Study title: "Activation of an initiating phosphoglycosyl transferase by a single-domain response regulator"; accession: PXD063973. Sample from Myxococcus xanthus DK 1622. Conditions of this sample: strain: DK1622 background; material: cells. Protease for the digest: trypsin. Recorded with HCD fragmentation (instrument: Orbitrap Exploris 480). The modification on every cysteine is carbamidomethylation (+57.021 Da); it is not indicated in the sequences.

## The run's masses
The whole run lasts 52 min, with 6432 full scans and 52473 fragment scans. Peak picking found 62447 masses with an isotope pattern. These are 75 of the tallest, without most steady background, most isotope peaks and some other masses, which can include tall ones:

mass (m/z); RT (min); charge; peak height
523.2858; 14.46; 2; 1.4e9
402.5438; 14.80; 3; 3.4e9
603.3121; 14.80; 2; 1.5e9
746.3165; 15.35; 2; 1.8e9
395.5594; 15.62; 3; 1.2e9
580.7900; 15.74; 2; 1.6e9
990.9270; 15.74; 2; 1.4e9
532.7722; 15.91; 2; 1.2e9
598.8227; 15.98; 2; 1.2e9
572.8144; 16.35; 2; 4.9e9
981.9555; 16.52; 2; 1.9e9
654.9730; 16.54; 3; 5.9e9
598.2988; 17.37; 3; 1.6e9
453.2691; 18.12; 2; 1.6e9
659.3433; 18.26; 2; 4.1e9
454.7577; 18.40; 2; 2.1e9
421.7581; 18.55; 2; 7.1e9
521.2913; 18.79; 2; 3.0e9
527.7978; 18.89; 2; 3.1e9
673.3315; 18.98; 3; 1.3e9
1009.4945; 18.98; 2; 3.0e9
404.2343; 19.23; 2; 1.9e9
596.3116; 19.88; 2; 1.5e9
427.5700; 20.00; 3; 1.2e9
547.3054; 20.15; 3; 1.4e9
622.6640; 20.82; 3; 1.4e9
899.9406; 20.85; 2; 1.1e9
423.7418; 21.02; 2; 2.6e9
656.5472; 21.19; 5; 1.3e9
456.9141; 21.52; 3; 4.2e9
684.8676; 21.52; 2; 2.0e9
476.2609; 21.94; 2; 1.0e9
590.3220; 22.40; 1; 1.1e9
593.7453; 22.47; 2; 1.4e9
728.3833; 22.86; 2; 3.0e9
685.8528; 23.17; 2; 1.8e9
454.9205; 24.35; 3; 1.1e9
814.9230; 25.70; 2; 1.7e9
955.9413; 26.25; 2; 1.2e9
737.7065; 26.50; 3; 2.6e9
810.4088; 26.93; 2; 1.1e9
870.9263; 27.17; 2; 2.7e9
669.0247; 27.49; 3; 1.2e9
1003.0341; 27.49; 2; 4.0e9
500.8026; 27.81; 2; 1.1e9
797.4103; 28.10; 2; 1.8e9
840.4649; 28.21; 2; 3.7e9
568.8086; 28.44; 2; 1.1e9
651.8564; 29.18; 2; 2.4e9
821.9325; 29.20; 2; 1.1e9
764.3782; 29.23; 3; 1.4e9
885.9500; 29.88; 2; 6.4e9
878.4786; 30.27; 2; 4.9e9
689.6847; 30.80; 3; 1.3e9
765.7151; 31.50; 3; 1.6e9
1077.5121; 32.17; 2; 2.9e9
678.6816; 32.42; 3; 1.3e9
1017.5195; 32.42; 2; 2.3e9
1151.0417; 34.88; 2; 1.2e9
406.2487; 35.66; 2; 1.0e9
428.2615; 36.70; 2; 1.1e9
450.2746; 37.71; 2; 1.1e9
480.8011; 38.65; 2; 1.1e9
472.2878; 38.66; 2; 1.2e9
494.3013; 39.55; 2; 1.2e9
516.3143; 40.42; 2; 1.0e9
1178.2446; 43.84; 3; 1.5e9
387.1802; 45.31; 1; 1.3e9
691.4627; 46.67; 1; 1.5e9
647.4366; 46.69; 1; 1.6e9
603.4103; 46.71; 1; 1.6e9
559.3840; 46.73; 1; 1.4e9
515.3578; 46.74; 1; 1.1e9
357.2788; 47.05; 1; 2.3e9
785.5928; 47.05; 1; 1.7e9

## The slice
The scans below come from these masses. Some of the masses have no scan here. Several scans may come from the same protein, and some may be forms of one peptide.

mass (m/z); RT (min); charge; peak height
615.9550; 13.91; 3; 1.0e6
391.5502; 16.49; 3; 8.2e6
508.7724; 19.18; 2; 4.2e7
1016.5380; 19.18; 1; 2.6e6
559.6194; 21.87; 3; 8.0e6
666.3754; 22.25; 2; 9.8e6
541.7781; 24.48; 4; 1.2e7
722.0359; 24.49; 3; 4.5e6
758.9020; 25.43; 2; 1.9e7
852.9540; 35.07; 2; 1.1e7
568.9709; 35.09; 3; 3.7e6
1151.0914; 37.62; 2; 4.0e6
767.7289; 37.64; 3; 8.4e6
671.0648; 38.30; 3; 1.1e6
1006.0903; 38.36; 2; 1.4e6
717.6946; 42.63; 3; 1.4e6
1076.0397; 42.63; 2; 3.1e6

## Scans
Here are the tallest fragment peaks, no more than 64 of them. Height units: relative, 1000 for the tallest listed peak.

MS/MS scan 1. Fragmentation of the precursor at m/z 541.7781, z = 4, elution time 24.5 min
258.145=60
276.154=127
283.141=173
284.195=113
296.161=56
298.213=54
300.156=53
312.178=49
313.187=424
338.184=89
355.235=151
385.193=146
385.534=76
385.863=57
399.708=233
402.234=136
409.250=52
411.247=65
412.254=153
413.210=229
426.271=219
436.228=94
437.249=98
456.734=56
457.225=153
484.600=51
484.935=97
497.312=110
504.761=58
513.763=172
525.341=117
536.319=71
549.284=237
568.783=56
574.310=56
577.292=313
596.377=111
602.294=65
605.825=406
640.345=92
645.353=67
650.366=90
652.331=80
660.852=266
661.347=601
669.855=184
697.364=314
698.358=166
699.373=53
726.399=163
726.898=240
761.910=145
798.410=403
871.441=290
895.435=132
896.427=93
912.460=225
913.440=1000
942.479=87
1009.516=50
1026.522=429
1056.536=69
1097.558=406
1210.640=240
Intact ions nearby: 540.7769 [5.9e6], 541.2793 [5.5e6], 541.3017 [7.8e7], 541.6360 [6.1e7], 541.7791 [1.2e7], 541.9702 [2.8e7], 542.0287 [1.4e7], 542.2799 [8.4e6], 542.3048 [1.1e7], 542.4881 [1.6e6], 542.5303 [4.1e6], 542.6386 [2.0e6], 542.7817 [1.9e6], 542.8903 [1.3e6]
Top hit: LSHVVNFDVPNAPEAYVHR
Confidence: firm, 99%
Protein: DEAD-box ATP-dependent RNA helicase RhpA (deaD, Q1D5I0)
Fragment assignments:
| m/z | ion |
|---|---|
| 577.29 | y10 2+ |
| 871.44 | y7 |
| 912.46 | b8 |
| 385.19 | y10 3+ |
| 895.44 | b8-NH3 |
| 437.25 | b4 |
| 436.23 | y7 2+ |
| 650.37 | b6 |
| 338.18 | b3 |
| 942.48 | y8 |
| 536.32 | b5 |
| 1056.54 | y9 |
| 645.35 | y5 |
| 411.25 | y3 |
| 568.78 | y10-NH3 2+ |
| 456.73 | b8 2+ |
| 574.31 | y4 |
| 312.18 | y2 |
Probably co-isolated: VAIQLAIDTGNIHEK, charge 3, m/z 541.30; its peaks: y2 276.15, b3 284.20, b4 412.25, b5 525.34, b6 596.38, y5 640.35, y6 697.36, y7 798.41, y8 913.44, y9 1026.52, y10 1097.56, y11 1210.64

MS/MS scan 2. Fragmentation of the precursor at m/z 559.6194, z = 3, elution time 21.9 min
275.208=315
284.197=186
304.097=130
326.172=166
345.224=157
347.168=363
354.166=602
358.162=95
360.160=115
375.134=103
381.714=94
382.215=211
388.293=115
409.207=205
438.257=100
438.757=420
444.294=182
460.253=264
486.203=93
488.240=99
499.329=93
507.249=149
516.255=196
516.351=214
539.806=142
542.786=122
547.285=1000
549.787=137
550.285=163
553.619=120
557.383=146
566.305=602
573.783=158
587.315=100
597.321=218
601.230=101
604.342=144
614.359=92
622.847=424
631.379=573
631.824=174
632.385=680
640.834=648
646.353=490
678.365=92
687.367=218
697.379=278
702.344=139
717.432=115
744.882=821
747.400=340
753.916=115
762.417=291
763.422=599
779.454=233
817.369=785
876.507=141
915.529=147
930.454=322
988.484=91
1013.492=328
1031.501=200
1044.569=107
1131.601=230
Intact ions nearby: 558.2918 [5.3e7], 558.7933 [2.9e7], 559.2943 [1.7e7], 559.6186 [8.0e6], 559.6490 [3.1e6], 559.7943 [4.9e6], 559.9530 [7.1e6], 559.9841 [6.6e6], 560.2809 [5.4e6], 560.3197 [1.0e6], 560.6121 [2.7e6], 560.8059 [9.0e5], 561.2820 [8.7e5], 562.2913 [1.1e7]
Top hit: TRTEVDDLTVSLN[+0.9840]GR
Confidence: good, 90%
Protein: DEAD-box ATP-dependent RNA helicase RhpA (deaD, Q1D5I0)
Fragment assignments:
| m/z | ion |
|---|---|
| 547.29 | y5 |
| 817.37 | b7 |
| 646.35 | y6 |
| 347.17 | y3 |
| 747.40 | y7 |
| 1013.49 | b9-H2O |
| 930.45 | b8 |
| 460.25 | y4 |
| 1031.50 | b9 |
| 516.26 | b9 2+ |
| 507.25 | b9-H2O 2+ |
| 702.34 | b6 |
| 553.62 | p-H2O 3+ |
| 587.32 | b5 |

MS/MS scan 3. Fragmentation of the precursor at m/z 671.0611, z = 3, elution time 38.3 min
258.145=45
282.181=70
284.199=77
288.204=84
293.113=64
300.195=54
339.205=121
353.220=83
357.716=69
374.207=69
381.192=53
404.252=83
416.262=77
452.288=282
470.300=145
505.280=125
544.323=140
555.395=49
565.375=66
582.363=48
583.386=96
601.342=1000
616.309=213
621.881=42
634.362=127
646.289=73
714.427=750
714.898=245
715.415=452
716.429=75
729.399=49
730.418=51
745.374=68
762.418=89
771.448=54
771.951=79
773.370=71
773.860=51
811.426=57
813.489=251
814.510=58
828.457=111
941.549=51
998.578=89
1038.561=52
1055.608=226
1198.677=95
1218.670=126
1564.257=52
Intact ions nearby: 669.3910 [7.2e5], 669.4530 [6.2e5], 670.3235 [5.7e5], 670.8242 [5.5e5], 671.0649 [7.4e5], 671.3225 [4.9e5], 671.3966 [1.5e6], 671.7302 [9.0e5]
Top hit: LGISVLPLYGGQVIGQQLR
Confidence: firm, 99%
Protein: DEAD-box ATP-dependent RNA helicase RhpA (deaD, Q1D5I0)
Fragment assignments:
| m/z | ion |
|---|---|
| 601.34 | y5 |
| 714.43 | y6 |
| 452.29 | b5-H2O |
| 813.49 | y7 |
| 714.90 | y13 2+ |
| 1055.61 | y10 |
| 616.31 | int. PLYGGQ |
| 470.30 | b5 |
| 544.32 | y4 |
| 1218.67 | y11 |
| 583.39 | b6 |
| 1198.68 | b12 |
| 998.58 | y9 |
| 288.20 | y2 |
| 353.22 | b4-H2O |
| 771.95 | y14 2+ isotope |
| 284.20 | b3 |
| 416.26 | y3 |
| 282.18 | int. ISV-H2O |
| 357.72 | y6 2+ |
| 374.21 | int. PLY |
| 565.38 | b6-H2O |
| 771.45 | y14 2+ |
| 300.20 | int. ISV |
| 1038.56 | y10-NH3 |
| 941.55 | y8 |
| 258.15 | int. GIS |

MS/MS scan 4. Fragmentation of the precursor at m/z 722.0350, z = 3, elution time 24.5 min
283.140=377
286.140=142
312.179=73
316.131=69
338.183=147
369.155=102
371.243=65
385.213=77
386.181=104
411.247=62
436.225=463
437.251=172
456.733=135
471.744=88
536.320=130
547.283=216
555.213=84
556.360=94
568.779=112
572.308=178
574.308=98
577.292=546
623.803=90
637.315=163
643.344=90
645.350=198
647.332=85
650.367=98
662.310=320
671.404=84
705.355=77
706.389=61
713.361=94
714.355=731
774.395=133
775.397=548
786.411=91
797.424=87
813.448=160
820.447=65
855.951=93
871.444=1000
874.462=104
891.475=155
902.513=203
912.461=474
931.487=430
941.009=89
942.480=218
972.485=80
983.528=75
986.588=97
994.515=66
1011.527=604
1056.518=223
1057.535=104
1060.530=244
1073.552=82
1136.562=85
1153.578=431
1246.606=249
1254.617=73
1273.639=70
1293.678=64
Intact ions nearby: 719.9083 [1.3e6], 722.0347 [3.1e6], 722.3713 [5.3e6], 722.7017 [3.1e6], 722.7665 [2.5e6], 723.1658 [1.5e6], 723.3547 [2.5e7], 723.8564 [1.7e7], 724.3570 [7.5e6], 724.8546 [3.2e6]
Same neutral mass as scan 1, at another charge and at about the same time. Recurring here: that scan's y3, y4, y5, y7, y7 2+, y8, y9 and y10 2+.
Top hit: LSHVVNFDVPNAPEAYVHR
Confidence: firm, 99%
Protein: DEAD-box ATP-dependent RNA helicase RhpA (deaD, Q1D5I0)
Fragment assignments:
| m/z | ion |
|---|---|
| 871.44 | y7 |
| 1011.53 | b9 |
| 577.29 | y10 2+ |
| 912.46 | b8 |
| 436.23 | y7 2+ |
| 1153.58 | y10 |
| 283.14 | int. PNA |
| 1056.52 | y9 |
| 942.48 | y8 |
| 645.35 | y5 |
| 437.25 | b4 |
| 338.18 | b3 |
| 456.73 | b8 2+ |
| 774.40 | y6 |
| 536.32 | b5 |
| 568.78 | y10-NH3 2+ |
| 650.37 | b6 |
| 574.31 | y4 |
| 471.74 | y8 2+ |
| 797.42 | b7 |
| 647.33 | b12 2+ |
| 983.53 | a9 |
| 312.18 | y2 |
| 411.25 | y3 |
Probably co-isolated: ADVVAALEGGEKNVVAAPAEQK, charge 3, m/z 722.72; its peaks: b3 286.14, y5 572.31, y6 643.34, y8 813.45

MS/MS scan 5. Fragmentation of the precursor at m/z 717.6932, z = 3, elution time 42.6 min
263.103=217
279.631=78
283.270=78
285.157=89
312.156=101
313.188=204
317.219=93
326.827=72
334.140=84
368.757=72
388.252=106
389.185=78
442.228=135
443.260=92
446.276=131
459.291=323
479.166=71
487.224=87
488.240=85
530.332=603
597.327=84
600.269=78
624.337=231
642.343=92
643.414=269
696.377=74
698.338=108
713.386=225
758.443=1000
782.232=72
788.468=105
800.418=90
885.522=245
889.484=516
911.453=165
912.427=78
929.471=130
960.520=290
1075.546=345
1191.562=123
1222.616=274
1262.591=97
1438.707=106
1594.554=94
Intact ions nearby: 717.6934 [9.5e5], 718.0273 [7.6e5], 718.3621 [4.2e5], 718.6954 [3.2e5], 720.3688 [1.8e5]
Top hit: NVVESLASEFDAMDIAAAAVK
Confidence: firm, 99%
Protein: DEAD-box ATP-dependent RNA helicase RhpA (deaD, Q1D5I0)
Fragment assignments:
| m/z | ion |
|---|---|
| 758.44 | y8 |
| 530.33 | y6 |
| 889.48 | y9 |
| 1075.55 | y11 |
| 459.29 | y5 |
| 960.52 | y10 |
| 1222.62 | y12 |
| 643.41 | y7 |
| 624.34 | b6-H2O |
| 713.39 | b7 |
| 263.10 | int. FD |
| 313.19 | b3 |
| 911.45 | b9-H2O |
| 442.23 | b4 |
| 929.47 | b9 |
| 1191.56 | b11 |
| 1438.71 | y14 |
| 388.25 | y4 |
| 1262.59 | b12 |
| 317.22 | y3 |
| 642.34 | b6 |
| 800.42 | b8 |
| 285.16 | int. AAAA |
| 334.14 | int. FDA |
| 912.43 | b9-NH3 |

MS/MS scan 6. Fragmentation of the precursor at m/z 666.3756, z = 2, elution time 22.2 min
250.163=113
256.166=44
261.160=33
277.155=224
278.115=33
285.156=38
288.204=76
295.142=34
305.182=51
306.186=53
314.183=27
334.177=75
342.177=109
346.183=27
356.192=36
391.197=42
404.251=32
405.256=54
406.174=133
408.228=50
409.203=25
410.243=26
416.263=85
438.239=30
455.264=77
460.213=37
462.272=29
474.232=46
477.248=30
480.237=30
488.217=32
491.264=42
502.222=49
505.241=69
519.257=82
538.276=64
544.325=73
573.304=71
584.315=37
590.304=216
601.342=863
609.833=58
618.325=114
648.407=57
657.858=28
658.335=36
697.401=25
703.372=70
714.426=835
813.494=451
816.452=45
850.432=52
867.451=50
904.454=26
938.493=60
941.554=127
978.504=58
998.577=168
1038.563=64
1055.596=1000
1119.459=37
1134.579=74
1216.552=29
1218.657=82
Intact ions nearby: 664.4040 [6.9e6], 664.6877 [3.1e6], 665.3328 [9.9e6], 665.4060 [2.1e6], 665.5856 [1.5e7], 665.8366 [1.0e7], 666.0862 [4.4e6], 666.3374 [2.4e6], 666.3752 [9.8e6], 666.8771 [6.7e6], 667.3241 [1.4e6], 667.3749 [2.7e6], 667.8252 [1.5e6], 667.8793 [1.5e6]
Relative to scan 3, this peptide measures about 679.42 Da lighter. Recurring here: scan 3's y4, y5, y6, y7, y8, y9, y10 and y11. Moved by the same mass: scan 3's b12 to 519.26 (b5 here).
Top hit: LYGGQVIGQQLR
Confidence: firm, 99%
Protein: DEAD-box ATP-dependent RNA helicase RhpA (deaD, Q1D5I0)
Fragment assignments:
| m/z | ion |
|---|---|
| 1055.60 | y10 |
| 601.34 | y5 |
| 714.43 | y6 |
| 813.49 | y7 |
| 277.16 | b2 |
| 998.58 | y9 |
| 406.17 | int. YGGQ |
| 941.55 | y8 |
| 618.33 | b6 |
| 342.18 | int. GGQV |
| 416.26 | y3 |
| 1218.66 | y11 |
| 519.26 | b5 |
| 288.20 | y2 |
| 334.18 | b3 |
| 544.33 | y4 |
| 1038.56 | y10-NH3 |
| 609.83 | y11 2+ |
| 306.19 | a3 |
| 491.26 | a5 |
| 391.20 | b4 |
| 285.16 | int. GQV |
| 584.32 | y5-NH3 |
| 278.12 | int. YGG |
| 657.86 | p-NH3 2+ |
| 697.40 | y6-NH3 |

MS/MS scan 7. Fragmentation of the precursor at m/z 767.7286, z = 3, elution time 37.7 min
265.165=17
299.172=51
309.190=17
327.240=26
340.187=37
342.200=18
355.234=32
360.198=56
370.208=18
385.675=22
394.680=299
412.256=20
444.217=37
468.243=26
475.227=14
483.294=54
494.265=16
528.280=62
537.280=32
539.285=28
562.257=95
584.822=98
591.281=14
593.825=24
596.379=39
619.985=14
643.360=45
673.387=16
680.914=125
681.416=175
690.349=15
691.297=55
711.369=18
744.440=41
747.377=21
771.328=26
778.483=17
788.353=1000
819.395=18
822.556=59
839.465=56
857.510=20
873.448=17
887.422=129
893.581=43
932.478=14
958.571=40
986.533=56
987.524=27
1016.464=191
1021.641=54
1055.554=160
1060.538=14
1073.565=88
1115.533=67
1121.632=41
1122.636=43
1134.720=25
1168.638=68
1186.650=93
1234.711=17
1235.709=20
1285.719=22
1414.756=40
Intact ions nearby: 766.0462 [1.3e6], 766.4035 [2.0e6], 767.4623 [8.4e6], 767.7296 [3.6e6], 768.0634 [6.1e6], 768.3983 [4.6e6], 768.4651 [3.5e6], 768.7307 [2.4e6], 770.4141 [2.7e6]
Top hit: IGAIQIGDAFSLVEVPESDANR
Confidence: firm, 99%
Protein: DEAD-box ATP-dependent RNA helicase RhpA (deaD, Q1D5I0)
Fragment assignments:
| m/z | ion |
|---|---|
| 788.35 | y7 |
| 394.68 | y7 2+ |
| 1016.46 | y9 |
| 1055.55 | b11-H2O |
| 887.42 | y8 |
| 562.26 | y5 |
| 1186.65 | b12 |
| 1073.57 | b11 |
| 1168.64 | b12-H2O |
| 1115.53 | y10 |
| 986.53 | b10 |
| 839.47 | b9 |
| 360.20 | y3 |
| 691.30 | y6 |
| 483.29 | b5 |
| 299.17 | int. QIG |
| 1414.76 | b14 |
| 596.38 | b6 |
| 444.22 | y8 2+ |
| 355.23 | b4 |
| 327.24 | a4 |
| 771.33 | y7-NH3 |
| 385.68 | y7-H2O 2+ |
| 1285.72 | b13 |
| 412.26 | int. IQIG |
| 342.20 | int. LVE |
| 370.21 | int. GAIQ |
| 475.23 | y4 |
Probably co-isolated: ATPEIQAPLAALLPK, charge 2, m/z 766.96; its peaks: b7 711.37, y9 893.58, y10 1021.64, y11 1134.72

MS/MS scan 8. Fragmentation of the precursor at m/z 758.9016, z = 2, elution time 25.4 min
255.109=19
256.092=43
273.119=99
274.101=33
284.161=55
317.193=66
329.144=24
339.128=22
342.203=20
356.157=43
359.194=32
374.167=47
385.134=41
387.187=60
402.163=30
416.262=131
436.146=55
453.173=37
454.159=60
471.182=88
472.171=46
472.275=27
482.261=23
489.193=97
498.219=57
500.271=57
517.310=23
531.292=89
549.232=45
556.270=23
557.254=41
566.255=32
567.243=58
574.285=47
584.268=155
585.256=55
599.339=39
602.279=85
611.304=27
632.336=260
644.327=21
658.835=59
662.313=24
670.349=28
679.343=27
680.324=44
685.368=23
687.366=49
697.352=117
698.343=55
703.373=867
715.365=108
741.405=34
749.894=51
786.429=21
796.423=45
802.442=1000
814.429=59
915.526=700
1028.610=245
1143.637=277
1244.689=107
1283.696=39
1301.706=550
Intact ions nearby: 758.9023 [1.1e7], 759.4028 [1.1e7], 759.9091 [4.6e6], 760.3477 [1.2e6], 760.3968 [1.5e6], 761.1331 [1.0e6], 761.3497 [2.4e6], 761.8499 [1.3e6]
Top hit: SQGTDLLVATDVAAR
Confidence: firm, 99%
Protein: DEAD-box ATP-dependent RNA helicase RhpA (deaD, Q1D5I0)
Fragment assignments:
| m/z | ion |
|---|---|
| 802.44 | y8 |
| 703.37 | y7 |
| 915.53 | y9 |
| 1301.71 | y13 |
| 1143.64 | y11 |
| 632.34 | y6 |
| 1028.61 | y10 |
| 584.27 | b6-H2O |
| 416.26 | y4 |
| 697.35 | b7-H2O |
| 715.37 | b7 |
| 1244.69 | y12 |
| 273.12 | b3 |
| 489.19 | b5 |
| 531.29 | y5 |
| 471.18 | b5-H2O |
| 602.28 | b6 |
| 317.19 | y3 |
| 387.19 | int. GTDL |
| 814.43 | b8 |
| 585.26 | b6-NH3 |
| 698.34 | b7-NH3 |
| 749.89 | p-H2O 2+ |
| 687.37 | a7 |
| 374.17 | b4 |
| 574.29 | a6 |
| 472.17 | b5-NH3 |
| 796.42 | b8-H2O |
| 356.16 | b4-H2O |
| 256.09 | b3-NH3 |
| 1283.70 | y13-H2O |
| 402.16 | int. QGTD |
| 685.37 | y7-H2O |
| 342.20 | int. DLL |
| 255.11 | b3-H2O |

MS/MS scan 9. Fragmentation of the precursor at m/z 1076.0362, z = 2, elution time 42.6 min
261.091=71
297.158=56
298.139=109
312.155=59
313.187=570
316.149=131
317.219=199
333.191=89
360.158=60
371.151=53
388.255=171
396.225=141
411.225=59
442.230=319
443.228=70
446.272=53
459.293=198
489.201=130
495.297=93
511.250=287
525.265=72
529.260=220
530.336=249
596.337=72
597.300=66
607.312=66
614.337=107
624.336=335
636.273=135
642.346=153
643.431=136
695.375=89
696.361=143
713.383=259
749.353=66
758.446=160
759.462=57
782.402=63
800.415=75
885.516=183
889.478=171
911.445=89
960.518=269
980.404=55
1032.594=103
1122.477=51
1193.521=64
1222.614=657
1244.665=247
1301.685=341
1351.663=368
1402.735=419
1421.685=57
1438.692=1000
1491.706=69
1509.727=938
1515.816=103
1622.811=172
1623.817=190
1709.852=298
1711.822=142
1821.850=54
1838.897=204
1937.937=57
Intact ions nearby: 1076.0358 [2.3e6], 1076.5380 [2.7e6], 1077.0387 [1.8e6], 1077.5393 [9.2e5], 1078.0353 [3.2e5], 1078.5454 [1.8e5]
Same neutral mass as scan 5, in a different charge state and at about the same time. The peaks in common include scan 5's y3, y4, y5, y8, y9, y10, y12 and y14.
Top hit: NVVESLASEFDAMDIAAAAVK
Confidence: firm, 99%
Protein: DEAD-box ATP-dependent RNA helicase RhpA (deaD, Q1D5I0)
Fragment assignments:
| m/z | ion |
|---|---|
| 1438.69 | y14 |
| 1509.73 | y15 |
| 1222.61 | y12 |
| 313.19 | b3 |
| 1351.66 | y13 |
| 624.34 | b6-H2O |
| 442.23 | b4 |
| 1709.85 | y17 |
| 511.25 | b5-H2O |
| 960.52 | y10 |
| 713.38 | b7 |
| 529.26 | b5 |
| 1838.90 | y18 |
| 317.22 | y3 |
| 459.29 | y5 |
| 1623.82 | y16 isotope |
| 1622.81 | y16 |
| 388.26 | y4 |
| 889.48 | y9 |
| 758.45 | y8 |
| 642.35 | b6 |
| 696.36 | b7-NH3 |
| 316.15 | int. VES |
| 298.14 | int. VES-H2O |
| 695.38 | b7-H2O |
| 911.45 | b9-H2O |
| 800.42 | b8 |
| 1491.71 | y15-H2O |
| 782.40 | b8-H2O |
| 360.16 | int. MDI |
| 1821.85 | y18-NH3 |

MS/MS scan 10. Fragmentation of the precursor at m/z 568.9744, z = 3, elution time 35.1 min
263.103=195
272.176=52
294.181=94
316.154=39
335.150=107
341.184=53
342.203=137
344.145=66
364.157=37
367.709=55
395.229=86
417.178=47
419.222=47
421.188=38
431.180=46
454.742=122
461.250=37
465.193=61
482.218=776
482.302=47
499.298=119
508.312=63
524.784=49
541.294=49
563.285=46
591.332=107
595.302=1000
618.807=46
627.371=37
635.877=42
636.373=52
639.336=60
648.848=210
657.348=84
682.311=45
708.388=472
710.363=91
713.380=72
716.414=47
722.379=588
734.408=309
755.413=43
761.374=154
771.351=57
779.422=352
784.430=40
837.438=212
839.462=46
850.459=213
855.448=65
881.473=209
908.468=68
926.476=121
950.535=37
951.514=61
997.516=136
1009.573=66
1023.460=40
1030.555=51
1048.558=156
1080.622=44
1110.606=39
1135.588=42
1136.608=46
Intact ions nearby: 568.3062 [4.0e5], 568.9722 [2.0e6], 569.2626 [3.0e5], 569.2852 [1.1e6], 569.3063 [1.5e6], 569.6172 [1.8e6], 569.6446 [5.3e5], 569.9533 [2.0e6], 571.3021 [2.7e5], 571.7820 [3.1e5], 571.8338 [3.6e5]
Top hit: LLDVESPTAAIIFCR
Confidence: good, 90%
Protein: DEAD-box ATP-dependent RNA helicase RhpA (deaD, Q1D5I0)
Fragment assignments:
| m/z | ion |
|---|---|
| 595.30 | y4 |
| 482.22 | y3 |
| 708.39 | y5 |
| 779.42 | y6 |
| 850.46 | y7 |
| 837.44 | b8-H2O |
| 1048.56 | y9 |
| 342.20 | b3 |
| 997.52 | b10 |
| 926.48 | b9 |
| 335.15 | y2 |
| 657.35 | b6 |
| 908.47 | b9-H2O |
| 344.15 | int. DVE |
| 855.45 | b8 |
| 465.19 | y3-NH3 |
| 951.51 | y8 |
| 639.34 | b6-H2O |
| 341.18 | int. PTAA |
| 1030.56 | y9-H2O |
| 524.78 | y9 2+ |
| 431.18 | int. DVES |
| 1135.59 | y10 |
| 1110.61 | b11 |
| 421.19 | int. IFC |

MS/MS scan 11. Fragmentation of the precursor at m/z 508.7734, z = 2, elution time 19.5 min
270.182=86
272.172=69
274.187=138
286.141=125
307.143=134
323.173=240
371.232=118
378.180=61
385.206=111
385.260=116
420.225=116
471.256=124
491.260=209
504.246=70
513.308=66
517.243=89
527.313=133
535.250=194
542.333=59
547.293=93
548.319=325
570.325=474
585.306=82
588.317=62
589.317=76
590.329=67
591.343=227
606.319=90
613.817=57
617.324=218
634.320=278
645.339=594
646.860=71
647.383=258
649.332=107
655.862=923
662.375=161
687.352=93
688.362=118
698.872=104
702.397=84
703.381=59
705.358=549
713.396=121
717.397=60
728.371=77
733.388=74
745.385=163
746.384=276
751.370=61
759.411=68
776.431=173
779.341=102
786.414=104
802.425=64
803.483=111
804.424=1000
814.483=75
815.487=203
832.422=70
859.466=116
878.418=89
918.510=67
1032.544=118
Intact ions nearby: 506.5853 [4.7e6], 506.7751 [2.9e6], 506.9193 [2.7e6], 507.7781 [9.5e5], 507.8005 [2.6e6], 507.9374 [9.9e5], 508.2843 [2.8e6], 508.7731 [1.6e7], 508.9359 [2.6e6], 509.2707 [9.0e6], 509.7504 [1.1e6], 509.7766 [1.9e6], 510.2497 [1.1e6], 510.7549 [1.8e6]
Top hit: GTLQLDDVR
Confidence: good, 90%
Protein: DEAD-box ATP-dependent RNA helicase RhpA (deaD, Q1D5I0)
Fragment assignments:
| m/z | ion |
|---|---|
| 617.32 | y5 |
| 745.39 | y6 |
| 274.19 | y2 |
| 471.26 | y8-H2O 2+ |
| 728.37 | y6-NH3 |
| 504.25 | y4 |
| 513.31 | b5 |

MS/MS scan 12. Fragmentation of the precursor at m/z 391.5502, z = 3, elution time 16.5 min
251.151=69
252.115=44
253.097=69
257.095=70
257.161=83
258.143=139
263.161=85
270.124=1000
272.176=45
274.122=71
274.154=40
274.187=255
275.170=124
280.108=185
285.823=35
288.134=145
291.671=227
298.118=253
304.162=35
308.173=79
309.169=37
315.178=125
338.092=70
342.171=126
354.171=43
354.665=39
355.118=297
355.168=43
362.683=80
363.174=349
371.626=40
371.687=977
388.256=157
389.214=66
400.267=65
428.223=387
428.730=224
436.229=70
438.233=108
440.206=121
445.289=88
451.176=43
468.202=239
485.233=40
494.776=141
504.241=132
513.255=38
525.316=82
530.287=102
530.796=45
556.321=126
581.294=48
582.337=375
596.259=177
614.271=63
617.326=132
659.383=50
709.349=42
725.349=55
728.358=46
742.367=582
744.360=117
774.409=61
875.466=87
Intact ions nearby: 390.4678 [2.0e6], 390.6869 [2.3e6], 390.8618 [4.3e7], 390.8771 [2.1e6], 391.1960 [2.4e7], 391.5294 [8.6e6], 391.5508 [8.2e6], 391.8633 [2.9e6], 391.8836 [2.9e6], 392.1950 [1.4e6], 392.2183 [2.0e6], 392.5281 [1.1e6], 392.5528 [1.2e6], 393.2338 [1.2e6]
Compared with scan 11, the neutral mass is about 156.10 Da heavier. The peaks in common include that scan's y2, y4 and y5.
Top hit: RGTLQLDDVR
Confidence: good, 90%
Protein: DEAD-box ATP-dependent RNA helicase RhpA (deaD, Q1D5I0)
Fragment assignments:
| m/z | ion |
|---|---|
| 274.19 | y2 |
| 504.24 | y4 |
| 617.33 | y5 |
| 556.32 | b5 |
| 315.18 | b3 |
| 257.16 | y2-NH3 |
| 389.21 | y3 |
| 728.36 | y6-NH3 |
| 309.17 | y5 2+ |
Probably co-isolated: EWICGHLQK, charge 3, m/z 390.86; its peaks: y2 275.17, y3 388.26, y4 525.32, y5 582.34, y6 742.37

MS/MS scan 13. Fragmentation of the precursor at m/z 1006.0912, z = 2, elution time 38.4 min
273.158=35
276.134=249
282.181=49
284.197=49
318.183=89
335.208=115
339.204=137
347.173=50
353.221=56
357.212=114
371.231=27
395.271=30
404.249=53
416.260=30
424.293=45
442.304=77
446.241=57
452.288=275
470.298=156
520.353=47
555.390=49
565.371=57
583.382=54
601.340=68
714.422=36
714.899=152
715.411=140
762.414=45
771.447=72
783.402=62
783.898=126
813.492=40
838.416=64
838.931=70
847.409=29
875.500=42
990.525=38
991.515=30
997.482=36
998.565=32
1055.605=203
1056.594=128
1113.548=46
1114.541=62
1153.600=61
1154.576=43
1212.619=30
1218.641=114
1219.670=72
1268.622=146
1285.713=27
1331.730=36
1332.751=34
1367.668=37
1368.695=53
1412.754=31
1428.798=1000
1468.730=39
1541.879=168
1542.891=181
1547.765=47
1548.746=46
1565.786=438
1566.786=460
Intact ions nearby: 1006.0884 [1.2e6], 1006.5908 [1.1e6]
Same neutral mass as scan 3, at another charge and at about the same time. Shared peaks include that scan's y3, y5, y6, y7, y9, y10, y13 2+ and y14 2+.
Top hit: LGISVLPLYGGQVIGQQLR
Confidence: firm, 99%
Protein: DEAD-box ATP-dependent RNA helicase RhpA (deaD, Q1D5I0)
Fragment assignments:
| m/z | ion |
|---|---|
| 1428.80 | y13 |
| 452.29 | b5-H2O |
| 1055.61 | y10 |
| 1542.89 | y14 isotope |
| 1541.88 | y14 |
| 470.30 | b5 |
| 714.90 | y13 2+ |
| 357.21 | int. GISV |
| 1218.64 | y11 |
| 442.30 | a5 |
| 771.45 | y14 2+ |
| 601.34 | y5 |
| 565.37 | b6-H2O |
| 353.22 | b4-H2O |
| 583.38 | b6 |
| 284.20 | b3 |
| 555.39 | a6 |
| 813.49 | y7 |
| 714.42 | y6 |
| 1331.73 | y12 |
| 998.57 | y9 |
| 416.26 | y3 |
| 371.23 | b4 |

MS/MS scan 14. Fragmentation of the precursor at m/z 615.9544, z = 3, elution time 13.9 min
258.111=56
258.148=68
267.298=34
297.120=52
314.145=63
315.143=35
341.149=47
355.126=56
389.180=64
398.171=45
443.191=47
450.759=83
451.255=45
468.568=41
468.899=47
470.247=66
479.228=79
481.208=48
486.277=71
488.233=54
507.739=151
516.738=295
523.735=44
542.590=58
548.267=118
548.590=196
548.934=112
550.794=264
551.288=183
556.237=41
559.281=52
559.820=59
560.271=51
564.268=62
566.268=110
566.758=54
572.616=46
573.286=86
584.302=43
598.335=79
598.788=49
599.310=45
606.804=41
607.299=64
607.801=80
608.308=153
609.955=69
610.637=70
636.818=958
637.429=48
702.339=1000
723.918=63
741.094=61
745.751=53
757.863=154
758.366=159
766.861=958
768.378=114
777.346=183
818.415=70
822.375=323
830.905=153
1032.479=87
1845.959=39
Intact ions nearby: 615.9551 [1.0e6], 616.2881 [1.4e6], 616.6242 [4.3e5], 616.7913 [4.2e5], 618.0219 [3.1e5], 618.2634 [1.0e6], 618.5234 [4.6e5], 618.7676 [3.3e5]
Top hit: GGAQEMGDEAGREQALAR
Confidence: good, 90%
Protein: Tetratricopeptide repeat protein (MXAN_0021, Q1DGB9)
Fragment assignments:
| m/z | ion |
|---|---|
| 702.34 | y13 2+ |
| 636.82 | y12 2+ |
| 766.86 | y14 2+ |
| 822.38 | y15-NH3 2+ |
| 550.79 | y10 2+ |
| 758.37 | y14-H2O 2+ isotope |
| 757.86 | y14-H2O 2+ |
| 608.31 | y11 2+ |
| 450.76 | y8 2+ |
| 486.28 | y9 2+ |
| 609.96 | p-H2O 3+ |
| 314.15 | b4 |
| 258.11 | int. QE |
| 297.12 | b4-NH3 |
| 443.19 | b5 |
| 599.31 | y11-H2O 2+ |

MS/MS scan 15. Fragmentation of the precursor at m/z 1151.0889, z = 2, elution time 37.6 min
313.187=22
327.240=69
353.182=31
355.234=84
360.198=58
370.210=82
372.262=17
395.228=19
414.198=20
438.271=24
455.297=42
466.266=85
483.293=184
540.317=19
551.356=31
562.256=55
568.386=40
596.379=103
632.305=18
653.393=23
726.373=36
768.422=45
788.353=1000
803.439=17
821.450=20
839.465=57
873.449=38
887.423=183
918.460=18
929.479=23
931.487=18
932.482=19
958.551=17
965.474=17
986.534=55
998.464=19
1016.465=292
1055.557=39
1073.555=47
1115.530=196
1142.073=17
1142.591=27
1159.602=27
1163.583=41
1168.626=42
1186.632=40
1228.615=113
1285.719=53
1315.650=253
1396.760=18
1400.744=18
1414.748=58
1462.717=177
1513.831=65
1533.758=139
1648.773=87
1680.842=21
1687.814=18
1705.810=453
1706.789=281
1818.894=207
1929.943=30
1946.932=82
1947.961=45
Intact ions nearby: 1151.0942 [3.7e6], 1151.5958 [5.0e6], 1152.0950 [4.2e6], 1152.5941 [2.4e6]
Same neutral mass as scan 7, at another charge and at about the same time. Shared peaks include that scan's b13, b14, y3, y5, y7, y8, y9 and y10.
Top hit: IGAIQIGDAFSLVEVPESDANR
Confidence: firm, 99%
Protein: DEAD-box ATP-dependent RNA helicase RhpA (deaD, Q1D5I0)
Fragment assignments:
| m/z | ion |
|---|---|
| 788.35 | y7 |
| 1705.81 | y16 |
| 1016.47 | y9 |
| 1315.65 | y12 |
| 1818.89 | y17 |
| 1115.53 | y10 |
| 483.29 | b5 |
| 887.42 | y8 |
| 1462.72 | y13 |
| 1533.76 | y14 |
| 1228.62 | y11 |
| 596.38 | b6 |
| 1648.77 | y15 |
| 466.27 | b5-NH3 |
| 355.23 | b4 |
| 370.21 | int. GAIQ |
| 1946.93 | y18 |
| 327.24 | a4 |
| 1513.83 | b15 |
| 1414.75 | b14 |
| 360.20 | y3 |
| 839.47 | b9 |
| 986.53 | b10 |
| 562.26 | y5 |
| 1285.72 | b13 |
| 1073.56 | b11 |
| 768.42 | b8 |
| 455.30 | a5 |
| 1168.63 | b12-H2O |
| 568.39 | a6 |
| 1186.63 | b12 |
| 1055.56 | b11-H2O |
| 1929.94 | y18-NH3 |
| 1142.59 | p-NH3 2+ |
| 653.39 | b7 |
| 313.19 | int. AIQ |
| 821.45 | b9-H2O |
| 414.20 | int. QIGD |
| 998.46 | y9-H2O |
| 1687.81 | y16-H2O |
| 1396.76 | b14-H2O |
| 1142.07 | p-H2O 2+ |
| 965.47 | y18-NH3 2+ |

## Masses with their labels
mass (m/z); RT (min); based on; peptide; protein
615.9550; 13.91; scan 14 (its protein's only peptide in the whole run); GGAQEMGDEAGREQALAR; Tetratricopeptide repeat protein (Q1DGB9) (rests on one peptide)
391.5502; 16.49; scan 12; RGTLQLDDVR; deaD
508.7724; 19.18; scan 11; GTLQLDDVR; deaD
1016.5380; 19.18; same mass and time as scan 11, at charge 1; GTLQLDDVR; deaD
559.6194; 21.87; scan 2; TRTEVDDLTVSLN[+0.9840]GR; deaD
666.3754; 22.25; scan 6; LYGGQVIGQQLR; deaD
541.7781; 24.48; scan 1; LSHVVNFDVPNAPEAYVHR; deaD
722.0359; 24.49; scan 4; LSHVVNFDVPNAPEAYVHR; deaD
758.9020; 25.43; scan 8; SQGTDLLVATDVAAR; deaD
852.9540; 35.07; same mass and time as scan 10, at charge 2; LLDVESPTAAIIFCR; deaD
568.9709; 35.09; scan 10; LLDVESPTAAIIFCR; deaD
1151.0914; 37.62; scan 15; IGAIQIGDAFSLVEVPESDANR; deaD
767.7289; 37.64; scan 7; IGAIQIGDAFSLVEVPESDANR; deaD
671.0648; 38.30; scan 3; LGISVLPLYGGQVIGQQLR; deaD
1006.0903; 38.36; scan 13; LGISVLPLYGGQVIGQQLR; deaD
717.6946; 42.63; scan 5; NVVESLASEFDAMDIAAAAVK; deaD
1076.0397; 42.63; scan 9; NVVESLASEFDAMDIAAAAVK; deaD

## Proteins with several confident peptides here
- Scans 1, 2, 3, 4, 5, 6, 7, 8, 9, 10, 11, 12, 13 and 15: 10 peptides of DEAD-box ATP-dependent RNA helicase RhpA (deaD, Q1D5I0). These scans cover residues 142-160, 182-191, 282-311, 336-350, 357-375, 448-468 and 559-580 of its 602 residues.